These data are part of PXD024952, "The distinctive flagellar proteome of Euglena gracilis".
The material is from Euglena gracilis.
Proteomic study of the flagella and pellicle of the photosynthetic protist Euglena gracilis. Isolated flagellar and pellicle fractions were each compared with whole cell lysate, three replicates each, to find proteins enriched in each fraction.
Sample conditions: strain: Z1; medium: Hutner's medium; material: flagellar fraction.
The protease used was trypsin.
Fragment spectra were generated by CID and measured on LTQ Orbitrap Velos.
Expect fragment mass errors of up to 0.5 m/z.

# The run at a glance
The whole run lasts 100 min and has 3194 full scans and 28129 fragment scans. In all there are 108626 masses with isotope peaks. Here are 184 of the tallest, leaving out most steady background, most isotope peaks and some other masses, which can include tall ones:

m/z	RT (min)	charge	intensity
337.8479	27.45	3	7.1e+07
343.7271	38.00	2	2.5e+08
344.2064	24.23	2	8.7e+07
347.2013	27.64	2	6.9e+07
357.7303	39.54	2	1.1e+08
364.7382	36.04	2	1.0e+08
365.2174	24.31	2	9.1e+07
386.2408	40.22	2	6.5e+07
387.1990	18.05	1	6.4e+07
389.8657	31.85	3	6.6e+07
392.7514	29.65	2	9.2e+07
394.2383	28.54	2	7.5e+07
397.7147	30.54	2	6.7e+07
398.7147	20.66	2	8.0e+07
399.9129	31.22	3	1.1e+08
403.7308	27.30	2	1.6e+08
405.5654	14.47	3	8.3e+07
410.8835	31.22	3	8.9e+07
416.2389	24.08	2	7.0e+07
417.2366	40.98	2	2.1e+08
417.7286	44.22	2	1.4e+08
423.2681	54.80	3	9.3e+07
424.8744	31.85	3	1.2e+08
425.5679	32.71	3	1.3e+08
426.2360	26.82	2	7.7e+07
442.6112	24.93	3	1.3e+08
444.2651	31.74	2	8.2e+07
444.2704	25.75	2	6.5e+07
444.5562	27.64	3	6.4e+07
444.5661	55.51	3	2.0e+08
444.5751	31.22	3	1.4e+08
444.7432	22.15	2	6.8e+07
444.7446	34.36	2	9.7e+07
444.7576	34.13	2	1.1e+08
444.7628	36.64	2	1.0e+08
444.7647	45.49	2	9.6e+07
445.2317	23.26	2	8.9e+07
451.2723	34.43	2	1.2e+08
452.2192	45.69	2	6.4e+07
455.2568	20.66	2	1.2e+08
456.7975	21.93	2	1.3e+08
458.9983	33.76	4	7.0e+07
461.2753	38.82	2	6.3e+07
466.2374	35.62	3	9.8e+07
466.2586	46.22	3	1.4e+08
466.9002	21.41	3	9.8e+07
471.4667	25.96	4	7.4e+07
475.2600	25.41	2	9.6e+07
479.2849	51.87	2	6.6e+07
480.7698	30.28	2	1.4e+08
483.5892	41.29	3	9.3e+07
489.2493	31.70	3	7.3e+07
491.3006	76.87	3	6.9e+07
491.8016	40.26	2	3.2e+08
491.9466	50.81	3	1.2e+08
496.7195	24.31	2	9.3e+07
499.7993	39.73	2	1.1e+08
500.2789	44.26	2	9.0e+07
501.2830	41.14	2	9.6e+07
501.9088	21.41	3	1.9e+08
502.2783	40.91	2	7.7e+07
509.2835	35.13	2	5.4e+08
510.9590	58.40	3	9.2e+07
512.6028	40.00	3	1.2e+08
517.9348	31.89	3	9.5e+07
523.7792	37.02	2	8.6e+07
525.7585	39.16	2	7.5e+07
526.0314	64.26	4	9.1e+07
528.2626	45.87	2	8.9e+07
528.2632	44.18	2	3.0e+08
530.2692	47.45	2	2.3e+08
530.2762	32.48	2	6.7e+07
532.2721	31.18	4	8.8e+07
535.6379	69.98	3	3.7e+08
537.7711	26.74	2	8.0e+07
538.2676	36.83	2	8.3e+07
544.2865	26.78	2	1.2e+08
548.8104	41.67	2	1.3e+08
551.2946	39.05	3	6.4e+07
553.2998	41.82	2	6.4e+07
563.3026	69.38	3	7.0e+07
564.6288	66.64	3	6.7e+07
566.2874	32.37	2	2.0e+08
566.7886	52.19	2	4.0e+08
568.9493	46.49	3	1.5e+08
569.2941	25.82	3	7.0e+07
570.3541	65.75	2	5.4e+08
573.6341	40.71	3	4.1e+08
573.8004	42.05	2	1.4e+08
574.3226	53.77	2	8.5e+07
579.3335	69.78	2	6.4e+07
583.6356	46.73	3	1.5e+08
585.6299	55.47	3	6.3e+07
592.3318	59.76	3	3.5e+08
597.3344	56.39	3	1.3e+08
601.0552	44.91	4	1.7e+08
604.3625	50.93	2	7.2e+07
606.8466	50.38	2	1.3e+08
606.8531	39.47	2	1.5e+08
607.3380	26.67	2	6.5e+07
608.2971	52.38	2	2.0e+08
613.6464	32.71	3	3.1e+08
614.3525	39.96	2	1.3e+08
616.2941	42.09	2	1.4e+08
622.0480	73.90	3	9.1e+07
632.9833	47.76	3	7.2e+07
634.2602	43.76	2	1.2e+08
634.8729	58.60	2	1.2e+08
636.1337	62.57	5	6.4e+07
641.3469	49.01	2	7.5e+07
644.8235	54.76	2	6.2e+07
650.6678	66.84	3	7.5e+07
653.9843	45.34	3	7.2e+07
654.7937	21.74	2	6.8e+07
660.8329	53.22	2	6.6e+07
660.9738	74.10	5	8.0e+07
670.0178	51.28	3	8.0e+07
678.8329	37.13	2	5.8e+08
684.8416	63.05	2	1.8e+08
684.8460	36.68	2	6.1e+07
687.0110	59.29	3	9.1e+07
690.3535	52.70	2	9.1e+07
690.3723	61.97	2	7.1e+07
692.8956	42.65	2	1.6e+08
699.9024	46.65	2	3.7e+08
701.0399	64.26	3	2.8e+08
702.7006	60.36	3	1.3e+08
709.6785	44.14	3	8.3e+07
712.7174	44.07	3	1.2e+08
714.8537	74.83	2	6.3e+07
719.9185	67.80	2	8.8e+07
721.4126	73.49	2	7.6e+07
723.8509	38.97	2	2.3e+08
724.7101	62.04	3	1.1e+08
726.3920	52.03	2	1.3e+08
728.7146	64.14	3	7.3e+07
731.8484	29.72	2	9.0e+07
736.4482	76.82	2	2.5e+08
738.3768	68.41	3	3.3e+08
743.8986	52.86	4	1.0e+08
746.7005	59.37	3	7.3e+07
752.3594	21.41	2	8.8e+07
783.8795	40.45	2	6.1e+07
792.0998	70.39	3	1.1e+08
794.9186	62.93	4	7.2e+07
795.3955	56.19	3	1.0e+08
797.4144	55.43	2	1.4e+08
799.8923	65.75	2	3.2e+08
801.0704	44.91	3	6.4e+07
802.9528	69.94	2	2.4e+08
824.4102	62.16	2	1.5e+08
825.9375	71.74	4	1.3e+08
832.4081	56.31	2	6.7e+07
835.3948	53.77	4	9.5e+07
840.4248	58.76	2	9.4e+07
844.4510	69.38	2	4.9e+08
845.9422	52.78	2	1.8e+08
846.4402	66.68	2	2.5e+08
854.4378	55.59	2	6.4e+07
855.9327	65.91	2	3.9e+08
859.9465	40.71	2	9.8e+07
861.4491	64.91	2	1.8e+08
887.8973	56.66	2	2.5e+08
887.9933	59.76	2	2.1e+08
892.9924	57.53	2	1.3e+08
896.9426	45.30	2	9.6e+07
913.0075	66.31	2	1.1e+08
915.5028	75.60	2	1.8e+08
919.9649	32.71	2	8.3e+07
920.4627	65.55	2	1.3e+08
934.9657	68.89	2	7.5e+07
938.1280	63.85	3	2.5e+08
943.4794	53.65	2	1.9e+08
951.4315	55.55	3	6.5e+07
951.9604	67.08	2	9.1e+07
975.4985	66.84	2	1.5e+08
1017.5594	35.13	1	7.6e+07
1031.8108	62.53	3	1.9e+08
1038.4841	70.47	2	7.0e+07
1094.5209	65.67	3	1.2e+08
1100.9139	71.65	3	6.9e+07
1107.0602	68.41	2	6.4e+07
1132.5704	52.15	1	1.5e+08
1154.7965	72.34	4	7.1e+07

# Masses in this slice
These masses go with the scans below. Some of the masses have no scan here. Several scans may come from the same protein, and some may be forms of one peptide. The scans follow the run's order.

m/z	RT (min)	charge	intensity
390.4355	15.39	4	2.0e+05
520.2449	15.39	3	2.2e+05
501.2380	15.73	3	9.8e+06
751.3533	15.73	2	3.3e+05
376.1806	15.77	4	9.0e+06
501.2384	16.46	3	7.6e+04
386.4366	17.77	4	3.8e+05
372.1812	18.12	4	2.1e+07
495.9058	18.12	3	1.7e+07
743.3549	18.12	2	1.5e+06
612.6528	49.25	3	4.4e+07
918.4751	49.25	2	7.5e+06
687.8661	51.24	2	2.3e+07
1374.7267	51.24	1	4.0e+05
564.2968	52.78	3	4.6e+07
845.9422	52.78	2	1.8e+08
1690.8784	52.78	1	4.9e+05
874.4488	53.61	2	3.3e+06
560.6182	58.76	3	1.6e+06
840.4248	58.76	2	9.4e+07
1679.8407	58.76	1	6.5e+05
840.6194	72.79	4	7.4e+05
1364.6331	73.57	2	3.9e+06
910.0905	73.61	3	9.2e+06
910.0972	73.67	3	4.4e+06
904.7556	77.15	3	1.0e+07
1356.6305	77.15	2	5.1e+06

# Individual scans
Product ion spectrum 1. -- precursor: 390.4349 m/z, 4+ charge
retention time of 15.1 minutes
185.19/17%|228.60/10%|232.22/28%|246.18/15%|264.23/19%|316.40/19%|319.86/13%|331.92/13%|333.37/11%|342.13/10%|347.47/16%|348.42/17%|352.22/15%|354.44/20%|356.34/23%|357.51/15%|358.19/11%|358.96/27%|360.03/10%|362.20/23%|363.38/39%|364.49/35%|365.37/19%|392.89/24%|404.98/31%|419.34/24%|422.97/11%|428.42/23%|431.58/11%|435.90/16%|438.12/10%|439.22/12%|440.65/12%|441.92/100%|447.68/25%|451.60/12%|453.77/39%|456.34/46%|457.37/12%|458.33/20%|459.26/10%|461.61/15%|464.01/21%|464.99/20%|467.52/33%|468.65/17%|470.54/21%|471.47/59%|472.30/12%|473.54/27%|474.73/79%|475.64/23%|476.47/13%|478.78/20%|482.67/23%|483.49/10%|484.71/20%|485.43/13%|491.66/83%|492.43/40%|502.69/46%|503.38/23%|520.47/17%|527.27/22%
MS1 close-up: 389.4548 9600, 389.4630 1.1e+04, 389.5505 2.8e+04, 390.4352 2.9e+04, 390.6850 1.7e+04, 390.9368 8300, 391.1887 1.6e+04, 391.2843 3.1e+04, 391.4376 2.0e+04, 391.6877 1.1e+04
Fragment matches: {"456.34": "y3", "527.27": "y4", "392.89": "y7²⁺", "474.73": "y8²⁺", "502.69": "y9²⁺", "404.98": "y11³⁺", "471.47": "y13³⁺", "457.37": "y3 M+1"}
First choice: M(ox)AQAHGYGSIASH(cam)R (70%); or something else (30%)

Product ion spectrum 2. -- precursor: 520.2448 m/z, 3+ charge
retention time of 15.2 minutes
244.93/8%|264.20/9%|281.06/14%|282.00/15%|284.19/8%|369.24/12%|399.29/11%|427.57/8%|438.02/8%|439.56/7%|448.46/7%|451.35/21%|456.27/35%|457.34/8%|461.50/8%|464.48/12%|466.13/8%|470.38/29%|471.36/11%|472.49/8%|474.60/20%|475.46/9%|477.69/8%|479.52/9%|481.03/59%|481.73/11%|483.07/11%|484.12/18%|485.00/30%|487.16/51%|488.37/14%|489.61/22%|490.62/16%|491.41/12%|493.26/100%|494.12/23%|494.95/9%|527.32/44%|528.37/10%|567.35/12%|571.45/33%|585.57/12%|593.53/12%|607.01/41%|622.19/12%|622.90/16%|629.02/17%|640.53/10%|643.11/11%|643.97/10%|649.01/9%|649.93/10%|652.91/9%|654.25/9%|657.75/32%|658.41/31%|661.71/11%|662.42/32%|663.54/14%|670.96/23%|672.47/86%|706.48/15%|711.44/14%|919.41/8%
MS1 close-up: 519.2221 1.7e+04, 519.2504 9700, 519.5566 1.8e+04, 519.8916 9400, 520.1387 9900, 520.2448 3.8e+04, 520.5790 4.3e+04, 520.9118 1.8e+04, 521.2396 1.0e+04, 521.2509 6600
Fragment matches: {"369.24": "y2", "456.27": "y3", "527.32": "y4", "640.53": "y5", "474.60": "y8²⁺", "571.45": "y10²⁺", "607.01": "y11²⁺", "670.96": "y12²⁺", "706.48": "y13²⁺", "919.41": "b9", "457.34": "y3 M+1", "528.37": "y4 M+1"}
First choice: M(ox)AQAHGYGSIASH(cam)R (75%); or something else (25%)

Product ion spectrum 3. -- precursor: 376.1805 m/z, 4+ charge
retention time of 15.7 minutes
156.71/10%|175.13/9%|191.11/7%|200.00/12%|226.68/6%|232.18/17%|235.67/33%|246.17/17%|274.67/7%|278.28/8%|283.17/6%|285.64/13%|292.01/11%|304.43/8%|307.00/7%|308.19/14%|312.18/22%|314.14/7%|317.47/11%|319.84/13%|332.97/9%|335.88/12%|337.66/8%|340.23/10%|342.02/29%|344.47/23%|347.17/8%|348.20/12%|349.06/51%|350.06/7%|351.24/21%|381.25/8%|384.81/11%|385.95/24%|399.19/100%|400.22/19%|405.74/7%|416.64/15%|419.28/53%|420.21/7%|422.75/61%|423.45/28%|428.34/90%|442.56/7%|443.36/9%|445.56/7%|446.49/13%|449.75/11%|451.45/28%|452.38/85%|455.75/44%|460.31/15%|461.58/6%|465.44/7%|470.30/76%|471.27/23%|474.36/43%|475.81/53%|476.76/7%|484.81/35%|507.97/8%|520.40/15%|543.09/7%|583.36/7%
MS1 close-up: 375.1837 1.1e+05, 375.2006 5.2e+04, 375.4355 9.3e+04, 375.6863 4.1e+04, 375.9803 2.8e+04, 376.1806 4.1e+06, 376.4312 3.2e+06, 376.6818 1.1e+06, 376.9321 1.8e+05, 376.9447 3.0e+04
Fragment matches: {"175.13": "y1", "312.18": "y2", "399.19": "y3", "470.30": "y4", "235.67": "y4²⁺", "583.36": "y5", "474.36": "y9²⁺", "452.38": "y13³⁺", "347.17": "b3", "278.28": "b5²⁺", "416.64": "b8²⁺", "460.31": "b9²⁺", "381.25": "y3-H2O", "191.11": "a2", "400.22": "y3 M+1", "471.27": "y4 M+1"}
First choice: M(ox)AQAHGYGSIASHR (99%)

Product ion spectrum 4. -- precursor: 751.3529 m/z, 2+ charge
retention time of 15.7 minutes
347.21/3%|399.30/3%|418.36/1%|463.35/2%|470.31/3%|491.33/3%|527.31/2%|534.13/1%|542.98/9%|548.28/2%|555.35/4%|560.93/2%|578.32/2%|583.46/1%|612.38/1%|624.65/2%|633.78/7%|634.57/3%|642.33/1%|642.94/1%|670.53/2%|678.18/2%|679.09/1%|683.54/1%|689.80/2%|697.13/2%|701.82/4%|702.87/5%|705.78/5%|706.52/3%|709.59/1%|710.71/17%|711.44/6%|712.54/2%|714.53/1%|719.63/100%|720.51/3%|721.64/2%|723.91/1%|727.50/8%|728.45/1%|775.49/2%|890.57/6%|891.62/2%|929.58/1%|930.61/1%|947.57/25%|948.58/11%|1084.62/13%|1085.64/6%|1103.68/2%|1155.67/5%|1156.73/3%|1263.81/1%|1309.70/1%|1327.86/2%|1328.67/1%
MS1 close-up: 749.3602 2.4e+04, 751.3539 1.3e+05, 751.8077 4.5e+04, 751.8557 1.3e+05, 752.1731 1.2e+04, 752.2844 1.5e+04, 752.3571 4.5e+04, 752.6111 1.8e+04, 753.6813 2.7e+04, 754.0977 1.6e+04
The same neutral mass as scan 3, in a different charge state and at about the same time. The peaks in common include scan 3's b3, y3, y4 and y5.
Fragment matches: {"399.30": "y3", "470.31": "y4", "583.46": "y5", "670.53": "y6", "727.50": "y7", "890.57": "y8", "947.57": "y9", "1084.62": "y10", "542.98": "y10²⁺", "1155.67": "y11", "578.32": "y11²⁺", "347.21": "b3", "555.35": "b5", "728.45": "y7 M+1", "891.62": "y8 M+1", "948.58": "y9 M+1", "1156.73": "y11 M+1"}
First choice: M(ox)AQAHGYGSIASHR (99%)

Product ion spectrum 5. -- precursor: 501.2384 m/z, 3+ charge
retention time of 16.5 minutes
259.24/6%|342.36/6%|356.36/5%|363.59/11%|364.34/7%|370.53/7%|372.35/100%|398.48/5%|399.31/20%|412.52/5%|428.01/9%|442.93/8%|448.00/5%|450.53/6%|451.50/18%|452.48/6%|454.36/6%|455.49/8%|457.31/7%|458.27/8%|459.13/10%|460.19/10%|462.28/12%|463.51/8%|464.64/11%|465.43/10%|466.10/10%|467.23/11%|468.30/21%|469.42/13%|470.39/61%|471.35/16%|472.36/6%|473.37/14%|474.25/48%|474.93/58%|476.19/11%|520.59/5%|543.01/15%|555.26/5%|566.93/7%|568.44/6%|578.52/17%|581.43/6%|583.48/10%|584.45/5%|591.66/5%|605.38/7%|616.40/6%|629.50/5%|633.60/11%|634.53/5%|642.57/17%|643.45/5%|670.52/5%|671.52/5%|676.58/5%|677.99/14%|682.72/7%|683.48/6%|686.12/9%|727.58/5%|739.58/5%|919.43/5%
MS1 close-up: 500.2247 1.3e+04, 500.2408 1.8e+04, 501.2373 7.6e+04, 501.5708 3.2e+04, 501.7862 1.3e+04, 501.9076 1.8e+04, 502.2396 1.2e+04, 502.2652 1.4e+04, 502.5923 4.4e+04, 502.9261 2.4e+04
The same neutral mass as scan 3, at another charge. Recurring here: that scan's y3, y4, y5 and y9²⁺.
Fragment matches: {"399.31": "y3", "470.39": "y4", "583.48": "y5", "670.52": "y6", "727.58": "y7", "474.25": "y9²⁺", "543.01": "y10²⁺", "578.52": "y11²⁺", "642.57": "y12²⁺", "677.99": "y13²⁺", "555.26": "b5", "919.43": "b9", "633.60": "y12-H2O²⁺", "451.50": "b9-H2O²⁺", "471.35": "y4 M+1"}
First choice: M(ox)AQAHGYGSIASHR (99%)

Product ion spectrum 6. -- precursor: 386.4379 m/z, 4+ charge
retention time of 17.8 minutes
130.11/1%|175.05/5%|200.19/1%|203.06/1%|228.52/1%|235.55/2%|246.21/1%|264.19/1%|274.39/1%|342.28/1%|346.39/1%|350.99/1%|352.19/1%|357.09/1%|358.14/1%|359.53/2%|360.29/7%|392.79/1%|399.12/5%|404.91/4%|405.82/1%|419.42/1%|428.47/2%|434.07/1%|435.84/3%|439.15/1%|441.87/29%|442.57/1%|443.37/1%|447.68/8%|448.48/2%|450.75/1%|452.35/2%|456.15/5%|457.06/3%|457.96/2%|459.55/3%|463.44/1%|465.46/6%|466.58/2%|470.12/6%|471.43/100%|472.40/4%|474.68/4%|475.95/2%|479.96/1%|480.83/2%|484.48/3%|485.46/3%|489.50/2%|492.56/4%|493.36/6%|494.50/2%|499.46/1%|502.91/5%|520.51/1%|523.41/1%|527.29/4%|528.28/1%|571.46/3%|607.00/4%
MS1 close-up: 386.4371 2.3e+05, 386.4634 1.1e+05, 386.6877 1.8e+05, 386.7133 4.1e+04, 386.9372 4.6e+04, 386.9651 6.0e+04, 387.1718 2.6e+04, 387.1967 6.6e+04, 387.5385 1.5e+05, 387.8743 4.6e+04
Fragment matches: {"456.15": "y3", "527.29": "y4", "502.91": "y9²⁺", "571.46": "y10²⁺", "607.00": "y11²⁺", "471.43": "y13³⁺", "441.87": "y12-H2O³⁺ or y12-NH3³⁺", "528.28": "y4 M+1"}
First choice: MAQAHGYGSIASH(cam)R (70%); or something else (30%)

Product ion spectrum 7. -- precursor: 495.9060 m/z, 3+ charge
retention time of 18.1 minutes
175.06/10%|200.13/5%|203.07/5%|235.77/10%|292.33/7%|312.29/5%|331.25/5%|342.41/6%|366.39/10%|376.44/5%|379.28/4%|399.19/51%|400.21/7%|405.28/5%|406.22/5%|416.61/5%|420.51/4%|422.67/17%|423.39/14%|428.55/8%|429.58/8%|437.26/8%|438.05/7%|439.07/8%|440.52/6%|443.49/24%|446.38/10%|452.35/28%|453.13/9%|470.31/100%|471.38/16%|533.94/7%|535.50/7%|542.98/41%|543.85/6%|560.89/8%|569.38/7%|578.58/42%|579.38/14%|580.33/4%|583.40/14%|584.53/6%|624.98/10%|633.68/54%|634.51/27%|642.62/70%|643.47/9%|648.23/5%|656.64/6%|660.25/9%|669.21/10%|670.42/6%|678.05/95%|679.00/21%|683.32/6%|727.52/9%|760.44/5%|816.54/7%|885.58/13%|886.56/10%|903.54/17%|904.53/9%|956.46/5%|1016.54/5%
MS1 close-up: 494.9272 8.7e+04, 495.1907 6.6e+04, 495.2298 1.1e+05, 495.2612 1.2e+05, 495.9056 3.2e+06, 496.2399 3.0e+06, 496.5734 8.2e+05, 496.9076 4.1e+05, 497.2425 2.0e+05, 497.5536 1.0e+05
Against scan 4, this peptide measures about 16.00 Da lighter. The peaks in common include scan 4's y3, y4, y5, y7, y10²⁺ and y11²⁺. Moved by the same mass: that scan's b3 to 331.25.
Fragment matches: {"312.29": "y2", "399.19": "y3", "200.13": "y3²⁺", "470.31": "y4", "235.77": "y4²⁺", "583.40": "y5", "727.52": "y7", "542.98": "y10²⁺", "578.58": "y11²⁺", "642.62": "y12²⁺", "678.05": "y13²⁺", "203.07": "b2", "331.25": "b3", "816.54": "b8", "903.54": "b9", "1016.54": "b10", "656.64": "b13²⁺", "443.49": "b9-H2O²⁺", "175.06": "y1 or a2", "400.21": "y3 M+1", "471.38": "y4 M+1", "584.53": "y5 M+1", "904.53": "b9 M+1"}
First choice: MAQAHGYGSIASHR (99%)

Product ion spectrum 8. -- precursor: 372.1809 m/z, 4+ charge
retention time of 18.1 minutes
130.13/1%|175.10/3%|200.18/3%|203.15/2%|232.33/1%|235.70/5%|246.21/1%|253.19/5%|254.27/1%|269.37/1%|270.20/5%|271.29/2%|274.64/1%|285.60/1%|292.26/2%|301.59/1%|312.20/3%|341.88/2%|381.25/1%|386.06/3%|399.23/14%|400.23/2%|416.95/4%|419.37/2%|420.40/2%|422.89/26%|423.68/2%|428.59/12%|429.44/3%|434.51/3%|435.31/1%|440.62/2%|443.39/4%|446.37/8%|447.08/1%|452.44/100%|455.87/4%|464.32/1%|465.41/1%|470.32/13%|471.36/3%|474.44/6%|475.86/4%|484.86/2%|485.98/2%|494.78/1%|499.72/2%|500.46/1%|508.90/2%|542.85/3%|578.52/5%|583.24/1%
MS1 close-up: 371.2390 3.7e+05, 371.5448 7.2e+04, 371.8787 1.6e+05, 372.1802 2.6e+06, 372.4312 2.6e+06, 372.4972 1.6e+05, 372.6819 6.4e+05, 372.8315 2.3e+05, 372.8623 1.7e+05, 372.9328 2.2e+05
The same neutral mass as scan 7, in a different charge state and at about the same time. Recurring here: scan 7's y2, y3, y4 and y10²⁺.
Fragment matches: {"312.20": "y2", "399.23": "y3", "470.32": "y4", "474.44": "y9²⁺", "542.85": "y10²⁺", "428.59": "y12³⁺", "508.90": "b10²⁺", "422.89": "y12-H2O³⁺ or y12-NH3³⁺", "452.44": "b9²⁺ or y13³⁺", "400.23": "y3 M+1", "471.36": "y4 M+1"}
First choice: MAQAHGYGSIASHR (99%)

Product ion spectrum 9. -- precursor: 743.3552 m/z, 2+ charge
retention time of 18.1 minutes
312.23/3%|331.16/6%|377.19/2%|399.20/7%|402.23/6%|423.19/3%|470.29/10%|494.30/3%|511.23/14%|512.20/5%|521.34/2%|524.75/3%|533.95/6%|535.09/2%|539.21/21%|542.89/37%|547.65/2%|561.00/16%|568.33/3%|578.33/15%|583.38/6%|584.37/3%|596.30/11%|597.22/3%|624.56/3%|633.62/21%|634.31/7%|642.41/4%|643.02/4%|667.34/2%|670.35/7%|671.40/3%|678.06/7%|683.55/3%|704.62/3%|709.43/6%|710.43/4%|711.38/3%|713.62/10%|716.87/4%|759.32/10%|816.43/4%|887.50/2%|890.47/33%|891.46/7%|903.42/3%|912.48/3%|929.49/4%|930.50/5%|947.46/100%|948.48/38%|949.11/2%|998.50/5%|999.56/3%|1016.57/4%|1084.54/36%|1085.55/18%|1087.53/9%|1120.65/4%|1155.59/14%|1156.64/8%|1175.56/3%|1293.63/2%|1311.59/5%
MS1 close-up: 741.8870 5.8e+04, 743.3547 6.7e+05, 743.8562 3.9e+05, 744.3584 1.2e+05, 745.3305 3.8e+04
Same neutral mass as scan 7, at another charge and at about the same time. Shared peaks include that scan's b9, b10, y2, y3, y4, y5, y10²⁺ and y12²⁺.
Fragment matches: {"312.23": "y2", "399.20": "y3", "470.29": "y4", "583.38": "y5", "670.35": "y6", "890.47": "y8", "947.46": "y9", "1084.54": "y10", "542.89": "y10²⁺", "1155.59": "y11", "642.41": "y12²⁺", "331.16": "b3", "402.23": "b4", "539.21": "b5", "596.30": "b6", "759.32": "b7", "816.43": "b8", "903.42": "b9", "1016.57": "b10", "1087.53": "b11", "1311.59": "b13", "709.43": "y7-H2O", "929.49": "y9-H2O", "930.50": "y9-NH3", "633.62": "y12-H2O²⁺", "521.34": "b5-H2O", "998.50": "b10-H2O", "1293.63": "b13-H2O", "511.23": "a5", "568.33": "a6", "578.33": "b6-H2O or y11²⁺", "597.22": "b6 M+1", "671.40": "y6 M+1", "891.46": "y8 M+1", "948.48": "y9 M+1", "1085.55": "y10 M+1", "1156.64": "y11 M+1"}
First choice: MAQAHGYGSIASHR (99%)

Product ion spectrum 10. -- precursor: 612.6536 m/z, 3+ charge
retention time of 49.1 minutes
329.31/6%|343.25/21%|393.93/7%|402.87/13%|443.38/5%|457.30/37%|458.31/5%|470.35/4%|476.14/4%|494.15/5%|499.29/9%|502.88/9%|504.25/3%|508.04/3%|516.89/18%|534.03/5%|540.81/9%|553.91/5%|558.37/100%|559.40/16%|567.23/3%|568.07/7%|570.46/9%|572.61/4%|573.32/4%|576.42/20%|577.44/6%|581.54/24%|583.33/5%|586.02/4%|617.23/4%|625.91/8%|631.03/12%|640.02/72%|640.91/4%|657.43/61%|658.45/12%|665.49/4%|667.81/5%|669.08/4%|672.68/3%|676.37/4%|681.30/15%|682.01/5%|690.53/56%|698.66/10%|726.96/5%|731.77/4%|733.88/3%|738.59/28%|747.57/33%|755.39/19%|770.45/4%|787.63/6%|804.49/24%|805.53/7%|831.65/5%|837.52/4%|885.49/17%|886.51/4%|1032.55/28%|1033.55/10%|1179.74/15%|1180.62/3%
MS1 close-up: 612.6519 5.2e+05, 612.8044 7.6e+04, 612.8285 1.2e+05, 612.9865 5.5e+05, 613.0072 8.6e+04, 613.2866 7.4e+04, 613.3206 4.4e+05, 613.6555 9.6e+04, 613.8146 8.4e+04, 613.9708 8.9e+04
Fragment matches: {"343.25": "y3", "457.30": "y4", "558.37": "y5", "657.43": "y6", "329.31": "y6²⁺", "804.49": "y7", "402.87": "y7²⁺", "534.03": "y9²⁺", "499.29": "b4", "770.45": "b7", "885.49": "b8", "443.38": "b8²⁺", "1032.55": "b9", "516.89": "b9²⁺", "1179.74": "b10", "640.02": "b11²⁺", "690.53": "b12²⁺", "747.57": "b13²⁺", "581.54": "b10-H2O²⁺", "631.03": "b11-H2O²⁺", "681.30": "b12-H2O²⁺", "738.59": "b13-H2O²⁺", "570.46": "a5", "458.31": "y4 M+1", "559.40": "y5 M+1", "658.45": "y6 M+1", "805.53": "y7 M+1", "886.51": "b8 M+1", "1033.55": "b9 M+1", "1180.62": "b10 M+1"}
First choice: RTQIVGDDFFVTNPAR (99%)

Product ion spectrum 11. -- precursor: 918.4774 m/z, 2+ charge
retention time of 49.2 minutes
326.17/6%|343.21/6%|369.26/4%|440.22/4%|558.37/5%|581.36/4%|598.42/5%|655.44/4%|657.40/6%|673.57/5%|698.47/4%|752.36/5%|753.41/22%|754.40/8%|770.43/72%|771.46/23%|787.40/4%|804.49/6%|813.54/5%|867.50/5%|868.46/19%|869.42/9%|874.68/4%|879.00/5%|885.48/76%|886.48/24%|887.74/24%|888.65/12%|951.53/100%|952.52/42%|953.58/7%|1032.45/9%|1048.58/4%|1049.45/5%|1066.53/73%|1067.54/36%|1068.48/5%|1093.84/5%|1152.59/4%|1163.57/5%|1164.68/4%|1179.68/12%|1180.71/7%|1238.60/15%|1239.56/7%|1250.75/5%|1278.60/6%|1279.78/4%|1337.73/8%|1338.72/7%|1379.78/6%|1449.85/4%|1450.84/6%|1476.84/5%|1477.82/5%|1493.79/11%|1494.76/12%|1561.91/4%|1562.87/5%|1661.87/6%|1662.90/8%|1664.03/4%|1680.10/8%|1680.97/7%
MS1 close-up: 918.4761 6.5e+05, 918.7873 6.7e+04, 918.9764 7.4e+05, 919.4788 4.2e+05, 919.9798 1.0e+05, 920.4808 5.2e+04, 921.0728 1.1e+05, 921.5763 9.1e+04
The same neutral mass as scan 10, in a different charge state and at about the same time. The peaks in common include that scan's b7, b8, b9, b10, y3, y5, y6 and y7.
Fragment matches: {"343.21": "y3", "558.37": "y5", "657.40": "y6", "804.49": "y7", "951.53": "y8", "1066.53": "y9", "1238.60": "y11", "1337.73": "y12", "1450.84": "y13", "598.42": "b5", "655.44": "b6", "770.43": "b7", "885.48": "b8", "1032.45": "b9", "1179.68": "b10", "1278.60": "b11", "1379.78": "b12", "1493.79": "b13", "326.17": "y3-NH3", "440.22": "y4-NH3", "787.40": "y7-NH3", "1048.58": "y9-H2O", "1049.45": "y9-NH3", "1163.57": "y10-H2O", "1662.90": "y15-NH3", "369.26": "b3-NH3", "581.36": "b5-NH3", "752.36": "b7-H2O", "753.41": "b7-NH3", "867.50": "b8-H2O", "868.46": "b8-NH3", "1476.84": "b13-NH3", "1250.75": "a11", "1562.87": "a14", "754.40": "b7-NH3 M+1", "771.46": "b7 M+1", "869.42": "b8-NH3 M+1", "886.48": "b8 M+1", "952.52": "y8 M+1", "1067.54": "y9 M+1", "1164.68": "y10-H2O M+1", "1180.71": "b10 M+1", "1239.56": "y11 M+1", "1279.78": "b11 M+1", "1338.72": "y12 M+1", "1477.82": "b13-NH3 M+1", "1494.76": "b13 M+1", "1664.03": "y15-NH3 M+1"}
First choice: RTQIVGDDFFVTNPAR (99%)

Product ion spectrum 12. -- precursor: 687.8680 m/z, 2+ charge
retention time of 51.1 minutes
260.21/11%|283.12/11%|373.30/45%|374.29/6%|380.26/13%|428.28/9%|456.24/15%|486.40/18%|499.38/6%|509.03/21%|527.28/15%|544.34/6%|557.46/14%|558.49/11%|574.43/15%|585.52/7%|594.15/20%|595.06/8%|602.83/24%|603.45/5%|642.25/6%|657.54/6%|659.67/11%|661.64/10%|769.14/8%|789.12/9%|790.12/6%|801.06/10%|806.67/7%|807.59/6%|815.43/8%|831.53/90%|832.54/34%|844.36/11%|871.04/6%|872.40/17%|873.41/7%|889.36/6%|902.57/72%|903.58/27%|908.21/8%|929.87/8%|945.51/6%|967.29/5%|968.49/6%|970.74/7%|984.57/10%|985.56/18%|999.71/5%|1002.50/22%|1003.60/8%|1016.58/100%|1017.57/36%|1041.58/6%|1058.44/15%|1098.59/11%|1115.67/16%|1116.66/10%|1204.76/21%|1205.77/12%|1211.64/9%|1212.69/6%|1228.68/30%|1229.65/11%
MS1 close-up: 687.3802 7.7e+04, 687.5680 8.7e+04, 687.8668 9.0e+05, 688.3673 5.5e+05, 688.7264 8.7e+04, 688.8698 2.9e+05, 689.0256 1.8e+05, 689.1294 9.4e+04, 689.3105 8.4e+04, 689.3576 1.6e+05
Fragment matches: {"260.21": "y2", "373.30": "y3", "486.40": "y4", "557.46": "y5", "831.53": "y7", "902.57": "y8", "1016.58": "y9", "509.03": "y9²⁺", "574.43": "y10²⁺", "1204.76": "y11", "602.83": "y11²⁺", "659.67": "y12²⁺", "544.34": "b6", "889.36": "b9", "1002.50": "b10", "1115.67": "b11", "1228.68": "b12", "999.71": "y9-NH3", "456.24": "b5-NH3", "527.28": "b6-NH3", "872.40": "b9-NH3", "984.57": "b10-H2O", "985.56": "b10-NH3", "1098.59": "b11-NH3", "1211.64": "b12-NH3", "374.29": "y3 M+1", "832.54": "y7 M+1", "873.41": "b9-NH3 M+1", "903.58": "y8 M+1", "1003.60": "b10 M+1", "1017.57": "y9 M+1", "1116.66": "b11 M+1", "1205.77": "y11 M+1", "1212.69": "b12-NH3 M+1", "1229.65": "b12 M+1"}
First choice: GIGMNAC(cam)NAILIK (99%)

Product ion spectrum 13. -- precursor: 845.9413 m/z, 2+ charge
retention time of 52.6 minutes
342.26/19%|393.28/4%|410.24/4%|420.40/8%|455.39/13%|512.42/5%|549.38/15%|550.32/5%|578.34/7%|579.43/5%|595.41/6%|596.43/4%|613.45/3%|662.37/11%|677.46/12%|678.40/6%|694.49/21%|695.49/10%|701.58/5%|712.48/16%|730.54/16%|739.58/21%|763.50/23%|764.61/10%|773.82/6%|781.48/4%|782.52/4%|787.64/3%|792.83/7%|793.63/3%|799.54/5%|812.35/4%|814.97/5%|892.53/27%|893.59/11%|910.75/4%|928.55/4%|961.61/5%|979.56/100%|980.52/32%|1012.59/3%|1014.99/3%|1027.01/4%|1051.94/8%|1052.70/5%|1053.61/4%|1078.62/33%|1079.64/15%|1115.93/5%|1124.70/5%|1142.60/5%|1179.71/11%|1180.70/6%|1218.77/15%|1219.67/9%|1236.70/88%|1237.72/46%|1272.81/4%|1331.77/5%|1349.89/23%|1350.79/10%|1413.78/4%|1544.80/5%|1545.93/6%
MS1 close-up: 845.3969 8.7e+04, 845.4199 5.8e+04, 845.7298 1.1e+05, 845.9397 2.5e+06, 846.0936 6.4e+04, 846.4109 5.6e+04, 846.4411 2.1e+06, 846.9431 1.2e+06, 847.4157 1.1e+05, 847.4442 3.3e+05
Fragment matches: {"420.40": "y3", "549.38": "y4", "662.37": "y5", "763.50": "y6", "892.53": "y7", "979.56": "y8", "1078.62": "y9", "1179.71": "y10", "1236.70": "y11", "1349.89": "y12", "739.58": "y13²⁺", "342.26": "b3", "455.39": "b4", "512.42": "b5", "613.45": "b6", "712.48": "b7", "799.54": "b8", "928.55": "b9", "1142.60": "b11", "1544.80": "b14", "961.61": "y8-H2O", "1218.77": "y11-H2O", "1331.77": "y12-H2O", "730.54": "y13-H2O²⁺", "595.41": "b6-H2O", "694.49": "b7-H2O", "781.48": "b8-H2O", "782.52": "b8-NH3", "1012.59": "b10-NH3", "1124.70": "b11-H2O", "1413.78": "b13-H2O", "550.32": "y4 M+1", "764.61": "y6 M+1", "893.59": "y7 M+1", "980.52": "y8 M+1", "1079.64": "y9 M+1", "1180.70": "y10 M+1", "1237.72": "y11 M+1", "1350.79": "y12 M+1"}
First choice: VNQIGTVSETLEC(cam)IK (99%)

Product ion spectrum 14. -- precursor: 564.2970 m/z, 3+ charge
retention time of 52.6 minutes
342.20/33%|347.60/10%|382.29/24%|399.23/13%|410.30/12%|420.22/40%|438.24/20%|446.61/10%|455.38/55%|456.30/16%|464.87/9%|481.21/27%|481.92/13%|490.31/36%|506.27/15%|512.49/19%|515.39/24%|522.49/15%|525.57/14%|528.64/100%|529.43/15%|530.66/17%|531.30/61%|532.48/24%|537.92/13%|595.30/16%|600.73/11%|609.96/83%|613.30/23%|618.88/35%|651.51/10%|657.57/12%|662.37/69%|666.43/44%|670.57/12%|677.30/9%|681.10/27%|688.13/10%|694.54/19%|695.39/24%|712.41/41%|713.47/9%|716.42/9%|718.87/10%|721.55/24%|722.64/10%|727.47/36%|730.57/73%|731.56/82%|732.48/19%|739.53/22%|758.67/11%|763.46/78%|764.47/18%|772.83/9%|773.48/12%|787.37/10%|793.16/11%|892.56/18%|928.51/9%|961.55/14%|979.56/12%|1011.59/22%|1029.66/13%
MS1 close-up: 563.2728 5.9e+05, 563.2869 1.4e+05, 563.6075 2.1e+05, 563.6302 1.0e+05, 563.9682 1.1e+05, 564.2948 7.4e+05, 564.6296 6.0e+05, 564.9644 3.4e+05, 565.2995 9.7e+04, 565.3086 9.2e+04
Same neutral mass as scan 13, in a different charge state and at about the same time. The peaks in common include scan 13's b7, b9, y3, y5, y6, y7, y8 and y13²⁺.
Fragment matches: {"420.22": "y3", "662.37": "y5", "763.46": "y6", "892.56": "y7", "979.56": "y8", "490.31": "y8²⁺", "618.88": "y11²⁺", "739.53": "y13²⁺", "342.20": "b3", "455.38": "b4", "613.30": "b6", "712.41": "b7", "928.51": "b9", "464.87": "b9²⁺", "515.39": "b10²⁺", "716.42": "b13²⁺", "772.83": "b14²⁺", "595.30": "b6-H2O", "456.30": "b4 M+1", "713.47": "b7 M+1", "764.47": "y6 M+1"}
First choice: VNQIGTVSETLEC(cam)IK (99%)

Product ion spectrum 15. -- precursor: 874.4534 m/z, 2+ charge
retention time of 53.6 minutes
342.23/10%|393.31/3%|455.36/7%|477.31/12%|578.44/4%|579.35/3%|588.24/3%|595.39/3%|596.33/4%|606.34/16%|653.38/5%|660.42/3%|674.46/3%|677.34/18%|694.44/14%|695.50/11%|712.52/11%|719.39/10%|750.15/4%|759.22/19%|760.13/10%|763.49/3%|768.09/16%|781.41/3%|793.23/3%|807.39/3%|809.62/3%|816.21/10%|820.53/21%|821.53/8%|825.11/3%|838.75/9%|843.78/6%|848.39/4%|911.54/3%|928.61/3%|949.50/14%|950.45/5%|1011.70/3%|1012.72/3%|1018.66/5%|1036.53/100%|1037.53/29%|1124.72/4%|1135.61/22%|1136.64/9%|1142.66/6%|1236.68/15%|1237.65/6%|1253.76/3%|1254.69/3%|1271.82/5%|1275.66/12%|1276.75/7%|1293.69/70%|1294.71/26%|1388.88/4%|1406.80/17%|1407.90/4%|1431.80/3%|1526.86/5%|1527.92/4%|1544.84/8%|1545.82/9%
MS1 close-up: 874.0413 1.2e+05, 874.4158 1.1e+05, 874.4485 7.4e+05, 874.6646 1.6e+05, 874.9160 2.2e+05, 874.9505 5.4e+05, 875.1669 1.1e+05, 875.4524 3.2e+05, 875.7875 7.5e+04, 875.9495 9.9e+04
Fragment matches: -
First choice: no confident match

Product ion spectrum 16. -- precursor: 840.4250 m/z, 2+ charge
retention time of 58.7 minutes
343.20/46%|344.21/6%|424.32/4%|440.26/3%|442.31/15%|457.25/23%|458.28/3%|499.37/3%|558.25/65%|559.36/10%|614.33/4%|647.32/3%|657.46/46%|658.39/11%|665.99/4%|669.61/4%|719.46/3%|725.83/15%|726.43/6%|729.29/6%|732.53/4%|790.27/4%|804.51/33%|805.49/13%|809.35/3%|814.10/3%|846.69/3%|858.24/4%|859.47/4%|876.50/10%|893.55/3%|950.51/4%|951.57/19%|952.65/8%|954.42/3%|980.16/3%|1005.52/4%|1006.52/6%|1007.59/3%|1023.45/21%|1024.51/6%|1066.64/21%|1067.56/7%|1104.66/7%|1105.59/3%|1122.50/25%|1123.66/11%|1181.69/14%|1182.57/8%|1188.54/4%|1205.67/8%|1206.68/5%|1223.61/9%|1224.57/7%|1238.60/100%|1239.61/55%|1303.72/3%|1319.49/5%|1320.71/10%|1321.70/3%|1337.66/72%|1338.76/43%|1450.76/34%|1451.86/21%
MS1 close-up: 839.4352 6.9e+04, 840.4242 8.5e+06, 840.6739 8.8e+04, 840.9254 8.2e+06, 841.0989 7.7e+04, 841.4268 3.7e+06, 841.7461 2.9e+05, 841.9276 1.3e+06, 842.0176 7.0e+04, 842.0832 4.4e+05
Compared with scan 10, the neutral mass is about 156.10 Da lighter. Recurring here: scan 10's y4, y5, y6 and y7. Moved by the same mass: scan 10's b7 to 614.33 (b6 here), b8 to 729.29 (b7 here), b9 to 876.50 (b8 here), b10 to 1023.45 (b9 here).
Fragment matches: {"457.25": "y4", "558.25": "y5", "657.46": "y6", "804.51": "y7", "951.57": "y8", "1066.64": "y9", "1181.69": "y10", "1238.60": "y11", "1337.66": "y12", "1450.76": "y13", "725.83": "y13²⁺", "442.31": "b4", "499.37": "b5", "614.33": "b6", "729.29": "b7", "876.50": "b8", "1023.45": "b9", "1122.50": "b10", "1223.61": "b11", "440.26": "y4-NH3", "424.32": "b4-H2O", "1005.52": "b9-H2O", "1006.52": "b9-NH3", "1104.66": "b10-H2O", "1205.67": "b11-H2O", "343.20": "y3 or b3", "1320.71": "b12-NH3 or y12-NH3", "458.28": "y4 M+1", "559.36": "y5 M+1", "658.39": "y6 M+1", "805.49": "y7 M+1", "952.65": "y8 M+1", "1007.59": "b9-NH3 M+1", "1024.51": "b9 M+1", "1067.56": "y9 M+1", "1123.66": "b10 M+1", "1182.57": "y10 M+1", "1224.57": "b11 M+1", "1239.61": "y11 M+1", "1338.76": "y12 M+1", "1451.86": "y13 M+1"}
First choice: TQIVGDDFFVTNPAR (99%)

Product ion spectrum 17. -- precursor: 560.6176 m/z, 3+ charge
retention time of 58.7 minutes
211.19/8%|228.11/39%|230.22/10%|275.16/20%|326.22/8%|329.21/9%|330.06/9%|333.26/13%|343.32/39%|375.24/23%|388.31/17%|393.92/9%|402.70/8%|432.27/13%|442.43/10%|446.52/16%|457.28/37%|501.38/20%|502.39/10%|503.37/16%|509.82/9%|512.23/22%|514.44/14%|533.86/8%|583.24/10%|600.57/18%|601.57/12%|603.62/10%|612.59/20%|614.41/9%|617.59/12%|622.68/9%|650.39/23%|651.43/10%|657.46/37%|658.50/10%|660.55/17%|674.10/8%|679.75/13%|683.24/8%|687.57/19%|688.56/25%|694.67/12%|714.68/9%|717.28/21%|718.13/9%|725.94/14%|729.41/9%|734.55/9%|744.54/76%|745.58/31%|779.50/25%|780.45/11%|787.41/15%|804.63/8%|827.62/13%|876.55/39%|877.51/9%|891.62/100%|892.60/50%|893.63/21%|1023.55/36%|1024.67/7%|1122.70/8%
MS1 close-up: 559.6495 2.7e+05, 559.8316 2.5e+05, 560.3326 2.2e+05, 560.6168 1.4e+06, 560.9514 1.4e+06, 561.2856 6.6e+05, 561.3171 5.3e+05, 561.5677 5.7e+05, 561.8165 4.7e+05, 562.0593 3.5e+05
The same neutral mass as scan 16, at another charge and at about the same time. Recurring here: scan 16's b7, b8, b9, b10, y4, y6, y7 and y13²⁺.
Fragment matches: {"457.28": "y4", "657.46": "y6", "804.63": "y7", "402.70": "y7²⁺", "533.86": "y9²⁺", "725.94": "y13²⁺", "230.22": "b2", "442.43": "b4", "614.41": "b6", "729.41": "b7", "876.55": "b8", "1023.55": "b9", "1122.70": "b10", "612.59": "b11²⁺", "503.37": "b9-H2O²⁺", "603.62": "b11-H2O²⁺", "744.54": "b14-H2O²⁺", "326.22": "b3-NH3 or y3-NH3", "343.32": "y3 or b3", "660.55": "b12-H2O²⁺ or y12-H2O²⁺", "658.50": "y6 M+1", "877.51": "b8 M+1", "1024.67": "b9 M+1"}
First choice: TQIVGDDFFVTNPAR (99%)

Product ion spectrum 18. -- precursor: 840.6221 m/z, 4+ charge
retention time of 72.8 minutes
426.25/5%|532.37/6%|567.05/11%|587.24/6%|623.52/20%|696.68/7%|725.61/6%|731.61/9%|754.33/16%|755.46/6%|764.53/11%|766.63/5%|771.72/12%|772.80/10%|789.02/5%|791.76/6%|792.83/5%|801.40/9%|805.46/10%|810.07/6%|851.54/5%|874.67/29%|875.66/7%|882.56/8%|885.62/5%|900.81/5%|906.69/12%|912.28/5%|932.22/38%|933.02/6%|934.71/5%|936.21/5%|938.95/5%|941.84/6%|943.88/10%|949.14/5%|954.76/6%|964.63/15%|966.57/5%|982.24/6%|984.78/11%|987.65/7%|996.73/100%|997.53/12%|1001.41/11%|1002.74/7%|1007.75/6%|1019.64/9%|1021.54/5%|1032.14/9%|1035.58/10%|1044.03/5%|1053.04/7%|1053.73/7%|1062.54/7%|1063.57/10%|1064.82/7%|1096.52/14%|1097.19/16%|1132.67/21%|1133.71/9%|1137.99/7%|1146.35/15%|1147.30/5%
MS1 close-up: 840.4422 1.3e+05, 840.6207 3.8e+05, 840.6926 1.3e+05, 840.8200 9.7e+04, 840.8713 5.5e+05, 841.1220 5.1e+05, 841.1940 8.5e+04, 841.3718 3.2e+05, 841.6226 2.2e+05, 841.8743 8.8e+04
Fragment matches: {"764.53": "y12²⁺", "754.33": "b5", "851.54": "b6", "964.63": "b7", "1063.57": "b8", "966.57": "y8-H2O", "1132.67": "b9-H2O", "1035.58": "a8", "984.78": "y16²⁺ or y8", "1133.71": "b9-H2O M+1"}
First choice: WC(cam)DEYPIVSIEDPLDQNDWD(cam)GYVNMTK (10%); or WC(cam)DEYPIVSIEDPLDQND(cam)WDGYVNMTK (10%); or WC(cam)DEYPIVSIEDPLD(cam)QNDWDGYVNMTK (5%); or WC(cam)DEYPIVSIED(cam)PLDQNDWDGYVNMTK (5%); or something else (70%)

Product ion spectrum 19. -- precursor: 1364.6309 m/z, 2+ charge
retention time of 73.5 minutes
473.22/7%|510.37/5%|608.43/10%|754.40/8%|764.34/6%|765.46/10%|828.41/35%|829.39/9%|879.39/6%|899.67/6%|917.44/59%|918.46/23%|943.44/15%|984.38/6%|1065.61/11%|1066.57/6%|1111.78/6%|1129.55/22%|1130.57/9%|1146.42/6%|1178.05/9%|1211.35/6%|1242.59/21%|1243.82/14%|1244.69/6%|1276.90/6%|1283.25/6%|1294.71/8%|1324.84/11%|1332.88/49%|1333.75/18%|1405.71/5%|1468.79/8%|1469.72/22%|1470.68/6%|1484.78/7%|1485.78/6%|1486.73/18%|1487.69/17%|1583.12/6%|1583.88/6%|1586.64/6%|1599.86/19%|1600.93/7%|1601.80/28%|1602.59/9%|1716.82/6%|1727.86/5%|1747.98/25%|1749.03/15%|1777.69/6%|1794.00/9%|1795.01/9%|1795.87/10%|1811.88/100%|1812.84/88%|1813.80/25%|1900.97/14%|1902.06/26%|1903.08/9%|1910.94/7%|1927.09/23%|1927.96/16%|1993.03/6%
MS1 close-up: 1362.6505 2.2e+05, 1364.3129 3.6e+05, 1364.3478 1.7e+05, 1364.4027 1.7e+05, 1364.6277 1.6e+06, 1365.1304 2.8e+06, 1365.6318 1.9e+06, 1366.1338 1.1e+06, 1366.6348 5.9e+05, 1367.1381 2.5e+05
Fragment matches: {"608.43": "y5", "828.41": "y7", "943.44": "y8", "1129.55": "y9", "1486.73": "y12", "1601.80": "y13", "1811.88": "y15", "1927.09": "y16", "1178.05": "y20²⁺", "1283.25": "y22²⁺", "473.22": "b4", "917.44": "b8", "1242.59": "b11", "1484.78": "b13", "1599.86": "b14", "1900.97": "b16", "754.40": "y6-NH3", "1468.79": "y12-H2O", "1469.72": "y12-NH3", "1794.00": "y15-H2O", "899.67": "b8-H2O", "829.39": "y7 M+1", "918.46": "b8 M+1", "1130.57": "y9 M+1", "1470.68": "y12-NH3 M+1", "1485.78": "b13 M+1", "1487.69": "y12 M+1", "1600.93": "b14 M+1", "1795.01": "y15-H2O M+1", "1812.84": "y15 M+1", "1927.96": "y16 M+1"}
First choice: YPIVSIEDPLDQNDWDGYVNM(ox)TK (99%)

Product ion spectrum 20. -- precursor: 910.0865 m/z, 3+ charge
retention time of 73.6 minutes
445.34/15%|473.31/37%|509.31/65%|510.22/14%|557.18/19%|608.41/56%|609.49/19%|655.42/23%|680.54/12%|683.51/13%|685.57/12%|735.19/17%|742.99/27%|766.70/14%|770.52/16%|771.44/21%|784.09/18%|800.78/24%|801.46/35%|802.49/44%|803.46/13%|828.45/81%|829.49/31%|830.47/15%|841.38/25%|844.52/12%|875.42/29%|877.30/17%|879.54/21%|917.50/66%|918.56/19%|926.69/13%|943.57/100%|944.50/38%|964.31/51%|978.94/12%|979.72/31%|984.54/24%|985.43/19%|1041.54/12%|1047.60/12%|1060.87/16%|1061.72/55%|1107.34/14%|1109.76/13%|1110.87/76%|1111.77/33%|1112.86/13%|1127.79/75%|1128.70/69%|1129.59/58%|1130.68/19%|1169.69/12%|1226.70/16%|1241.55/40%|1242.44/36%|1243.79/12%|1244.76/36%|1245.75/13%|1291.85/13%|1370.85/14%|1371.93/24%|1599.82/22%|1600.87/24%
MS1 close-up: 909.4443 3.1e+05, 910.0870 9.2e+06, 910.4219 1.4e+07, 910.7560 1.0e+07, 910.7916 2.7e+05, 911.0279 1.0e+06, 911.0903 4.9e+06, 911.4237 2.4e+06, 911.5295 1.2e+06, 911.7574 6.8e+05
The same neutral mass as scan 19, at another charge and at about the same time. The peaks in common include scan 19's b4, b8, b14, y5, y7, y8 and y9.
Fragment matches: {"509.31": "y4", "608.41": "y5", "771.44": "y6", "828.45": "y7", "943.57": "y8", "1129.59": "y9", "1244.76": "y10", "801.46": "y13²⁺", "964.31": "y16²⁺", "473.31": "b4", "802.49": "b7", "917.50": "b8", "1127.79": "b10", "1370.85": "b12", "742.99": "b13²⁺", "1599.82": "b14", "800.78": "b14²⁺", "979.72": "b17²⁺", "1110.87": "b19²⁺", "1291.85": "b22²⁺", "655.42": "b6-H2O", "445.34": "a4", "510.22": "y4 M+1", "609.49": "y5 M+1", "803.46": "b7 M+1", "829.49": "y7 M+1", "918.56": "b8 M+1", "944.50": "y8 M+1", "1130.68": "y9 M+1", "1245.75": "y10 M+1", "1600.87": "b14 M+1"}
First choice: YPIVSIEDPLDQNDWDGYVNM(ox)TK (99%)

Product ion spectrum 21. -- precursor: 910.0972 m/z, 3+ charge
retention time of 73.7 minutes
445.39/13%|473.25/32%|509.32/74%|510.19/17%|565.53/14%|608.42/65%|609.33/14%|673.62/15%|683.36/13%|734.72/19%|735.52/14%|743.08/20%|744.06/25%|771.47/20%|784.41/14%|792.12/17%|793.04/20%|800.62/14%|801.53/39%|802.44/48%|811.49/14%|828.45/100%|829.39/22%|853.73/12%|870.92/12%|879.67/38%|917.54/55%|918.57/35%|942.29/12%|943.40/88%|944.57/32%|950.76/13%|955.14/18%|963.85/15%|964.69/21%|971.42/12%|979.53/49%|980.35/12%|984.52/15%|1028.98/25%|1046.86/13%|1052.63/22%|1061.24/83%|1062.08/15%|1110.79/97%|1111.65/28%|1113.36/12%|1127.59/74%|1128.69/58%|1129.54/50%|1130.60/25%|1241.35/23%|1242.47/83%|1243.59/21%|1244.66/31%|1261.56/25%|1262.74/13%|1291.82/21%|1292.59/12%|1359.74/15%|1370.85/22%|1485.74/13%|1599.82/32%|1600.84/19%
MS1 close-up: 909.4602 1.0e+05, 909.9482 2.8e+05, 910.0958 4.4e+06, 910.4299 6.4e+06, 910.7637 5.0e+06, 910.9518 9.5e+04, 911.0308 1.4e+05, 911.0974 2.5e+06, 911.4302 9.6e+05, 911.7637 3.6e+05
The same neutral mass as scan 19, at another charge and at about the same time. Recurring here: scan 19's b4, b8, b14, y5, y7, y8 and y9.
Fragment matches: {"509.32": "y4", "608.42": "y5", "771.47": "y6", "828.45": "y7", "943.40": "y8", "1129.54": "y9", "565.53": "y9²⁺", "1244.66": "y10", "744.06": "y12²⁺", "801.53": "y13²⁺", "963.85": "y16²⁺", "473.25": "b4", "802.44": "b7", "917.54": "b8", "1127.59": "b10", "1370.85": "b12", "743.08": "b13²⁺", "1599.82": "b14", "800.62": "b14²⁺", "979.53": "b17²⁺", "1061.24": "b18²⁺", "1110.79": "b19²⁺", "1241.35": "b21²⁺", "1291.82": "b22²⁺", "811.49": "y7-NH3", "955.14": "y16-H2O²⁺", "784.41": "b7-H2O", "510.19": "y4 M+1", "609.33": "y5 M+1", "829.39": "y7 M+1", "918.57": "b8 M+1", "944.57": "y8 M+1", "1130.60": "y9 M+1", "1600.84": "b14 M+1"}
First choice: YPIVSIEDPLDQNDWDGYVNM(ox)TK (90%)

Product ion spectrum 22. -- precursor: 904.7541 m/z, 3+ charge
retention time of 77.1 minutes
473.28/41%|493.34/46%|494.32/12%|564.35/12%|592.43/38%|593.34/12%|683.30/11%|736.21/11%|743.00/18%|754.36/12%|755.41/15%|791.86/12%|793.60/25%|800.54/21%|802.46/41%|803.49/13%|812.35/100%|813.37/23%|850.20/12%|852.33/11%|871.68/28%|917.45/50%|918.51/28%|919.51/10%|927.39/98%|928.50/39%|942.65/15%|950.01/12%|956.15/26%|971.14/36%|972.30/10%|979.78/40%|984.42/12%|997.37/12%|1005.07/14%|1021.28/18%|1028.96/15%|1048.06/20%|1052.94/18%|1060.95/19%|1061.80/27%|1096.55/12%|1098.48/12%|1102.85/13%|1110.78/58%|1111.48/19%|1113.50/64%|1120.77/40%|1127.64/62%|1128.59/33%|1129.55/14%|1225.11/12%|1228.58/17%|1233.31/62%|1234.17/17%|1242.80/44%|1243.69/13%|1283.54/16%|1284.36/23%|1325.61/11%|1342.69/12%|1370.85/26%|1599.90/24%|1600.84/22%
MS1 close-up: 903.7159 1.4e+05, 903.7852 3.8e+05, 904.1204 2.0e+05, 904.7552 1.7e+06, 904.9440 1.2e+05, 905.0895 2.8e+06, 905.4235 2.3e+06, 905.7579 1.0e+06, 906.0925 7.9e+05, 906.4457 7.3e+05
Relative to scan 20, the neutral mass is about 16.00 Da lighter. Shared peaks include scan 20's b8, b10, b12, b13²⁺, b14, b14²⁺, b17²⁺ and b19²⁺. Shifted by that mass, divided by the ion's charge: scan 20's b22²⁺ to 1283.54, y4 to 493.34, y5 to 592.43, y6 to 755.41, y7 to 812.35.
Fragment matches: {"493.34": "y4", "592.43": "y5", "755.41": "y6", "812.35": "y7", "927.39": "y8", "1113.50": "y9", "1228.58": "y10", "1342.69": "y11", "736.21": "y12²⁺", "793.60": "y13²⁺", "850.20": "y14²⁺", "956.15": "y16²⁺", "1120.77": "y19²⁺", "473.28": "b4", "802.46": "b7", "917.45": "b8", "1127.64": "b10", "1242.80": "b11", "1370.85": "b12", "743.00": "b13²⁺", "1599.90": "b14", "800.54": "b14²⁺", "979.78": "b17²⁺", "1060.95": "b18²⁺", "1110.78": "b19²⁺", "1233.31": "b21²⁺", "1283.54": "b22²⁺", "1096.55": "y9-NH3", "494.32": "y4 M+1", "593.34": "y5 M+1", "803.49": "b7 M+1", "813.37": "y7 M+1", "918.51": "b8 M+1", "928.50": "y8 M+1", "1128.59": "b10 M+1", "1243.69": "b11 M+1", "1600.84": "b14 M+1"}
First choice: YPIVSIEDPLDQNDWDGYVNMTK (99%)

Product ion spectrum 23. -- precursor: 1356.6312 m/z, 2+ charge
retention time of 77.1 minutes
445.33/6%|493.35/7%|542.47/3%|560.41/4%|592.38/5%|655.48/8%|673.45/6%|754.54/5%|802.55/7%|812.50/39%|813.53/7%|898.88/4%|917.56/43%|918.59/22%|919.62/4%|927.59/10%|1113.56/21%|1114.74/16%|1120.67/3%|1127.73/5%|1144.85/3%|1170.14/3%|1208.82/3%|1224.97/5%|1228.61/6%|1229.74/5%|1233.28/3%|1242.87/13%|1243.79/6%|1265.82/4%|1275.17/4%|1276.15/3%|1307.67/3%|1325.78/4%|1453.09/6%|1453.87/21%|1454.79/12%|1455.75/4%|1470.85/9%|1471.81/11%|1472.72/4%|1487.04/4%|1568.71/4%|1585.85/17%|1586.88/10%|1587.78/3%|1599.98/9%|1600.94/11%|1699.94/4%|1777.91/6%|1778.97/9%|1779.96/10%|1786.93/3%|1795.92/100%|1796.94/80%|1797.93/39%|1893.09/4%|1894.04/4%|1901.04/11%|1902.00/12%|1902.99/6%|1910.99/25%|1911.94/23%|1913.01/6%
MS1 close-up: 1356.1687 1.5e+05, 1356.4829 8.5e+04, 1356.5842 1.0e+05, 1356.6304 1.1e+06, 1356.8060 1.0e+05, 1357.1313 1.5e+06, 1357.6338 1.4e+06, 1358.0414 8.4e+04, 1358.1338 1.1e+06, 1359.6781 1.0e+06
Same neutral mass as scan 22, in a different charge state and at about the same time. The peaks in common include that scan's b14, y4, y5, y7, y8, y9, y10 and y19²⁺.
Fragment matches: {"493.35": "y4", "592.38": "y5", "812.50": "y7", "927.59": "y8", "1113.56": "y9", "1228.61": "y10", "1470.85": "y12", "1585.85": "y13", "1795.92": "y15", "1910.99": "y16", "1120.67": "y19²⁺", "1170.14": "y20²⁺", "1275.17": "y22²⁺", "560.41": "b5", "673.45": "b6", "802.55": "b7", "917.56": "b8", "1127.73": "b10", "1242.87": "b11", "1599.98": "b14", "1901.04": "b16", "1325.78": "y11-NH3", "1453.87": "y12-NH3", "1568.71": "y13-NH3", "1777.91": "y15-H2O", "1778.97": "y15-NH3", "1893.09": "y16-H2O", "542.47": "b5-H2O", "655.48": "b6-H2O", "445.33": "a4", "813.53": "y7 M+1", "918.59": "b8 M+1", "1114.74": "y9 M+1", "1229.74": "y10 M+1", "1243.79": "b11 M+1", "1454.79": "y12-NH3 M+1", "1586.88": "y13 M+1", "1779.96": "y15-NH3 M+1", "1796.94": "y15 M+1", "1902.00": "b16 M+1", "1911.94": "y16 M+1"}
First choice: YPIVSIEDPLDQNDWDGYVNMTK (99%)

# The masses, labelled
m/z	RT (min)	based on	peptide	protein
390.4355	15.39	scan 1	M(ox)AQAHGYGSIASH(cam)R (uncertain)	eno29, if the peptide is right
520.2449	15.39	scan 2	M(ox)AQAHGYGSIASH(cam)R (uncertain)	eno29, if the peptide is right
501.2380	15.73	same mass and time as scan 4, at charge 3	M(ox)AQAHGYGSIASHR	eno29
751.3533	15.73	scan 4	M(ox)AQAHGYGSIASHR	eno29
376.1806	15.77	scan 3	M(ox)AQAHGYGSIASHR	eno29
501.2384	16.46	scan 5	M(ox)AQAHGYGSIASHR	eno29
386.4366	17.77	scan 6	MAQAHGYGSIASH(cam)R (uncertain)	eno29, if the peptide is right
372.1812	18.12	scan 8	MAQAHGYGSIASHR	eno29
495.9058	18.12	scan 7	MAQAHGYGSIASHR	eno29
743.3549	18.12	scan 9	MAQAHGYGSIASHR	eno29
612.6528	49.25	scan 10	RTQIVGDDFFVTNPAR	eno29
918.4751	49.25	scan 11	RTQIVGDDFFVTNPAR	eno29
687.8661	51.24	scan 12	GIGMNAC(cam)NAILIK	eno29
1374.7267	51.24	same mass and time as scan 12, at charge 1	GIGMNAC(cam)NAILIK	eno29
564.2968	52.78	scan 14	VNQIGTVSETLEC(cam)IK	eno29
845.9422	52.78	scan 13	VNQIGTVSETLEC(cam)IK	eno29
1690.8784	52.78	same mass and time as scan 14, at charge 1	VNQIGTVSETLEC(cam)IK	eno29
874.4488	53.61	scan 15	unlabelled	-
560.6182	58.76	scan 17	TQIVGDDFFVTNPAR	eno29
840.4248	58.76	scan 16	TQIVGDDFFVTNPAR	eno29
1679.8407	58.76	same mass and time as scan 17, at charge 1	TQIVGDDFFVTNPAR	eno29
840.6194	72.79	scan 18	WC(cam)DEYPIVSIEDPLDQNDWD(cam)GYVNMTK (only a guess)	eno29, if the peptide is right
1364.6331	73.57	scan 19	YPIVSIEDPLDQNDWDGYVNM(ox)TK	eno29
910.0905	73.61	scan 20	YPIVSIEDPLDQNDWDGYVNM(ox)TK	eno29
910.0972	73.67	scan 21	YPIVSIEDPLDQNDWDGYVNM(ox)TK	eno29
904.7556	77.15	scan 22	YPIVSIEDPLDQNDWDGYVNMTK	eno29
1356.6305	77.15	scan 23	YPIVSIEDPLDQNDWDGYVNMTK	eno29

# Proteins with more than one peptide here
- Scans 3, 4, 5, 7, 8, 9, 10, 11, 12, 13, 14, 16, 17, 19, 20, 21, 22 and 23: 6 peptides of phosphopyruvate hydratase (eno29, Q9LEK6, Euglena gracilis). These scans cover residues 340-362, 367-382 and 386-427 of its 485 residues. Scans 1, 2, 6 and 18 may belong here too.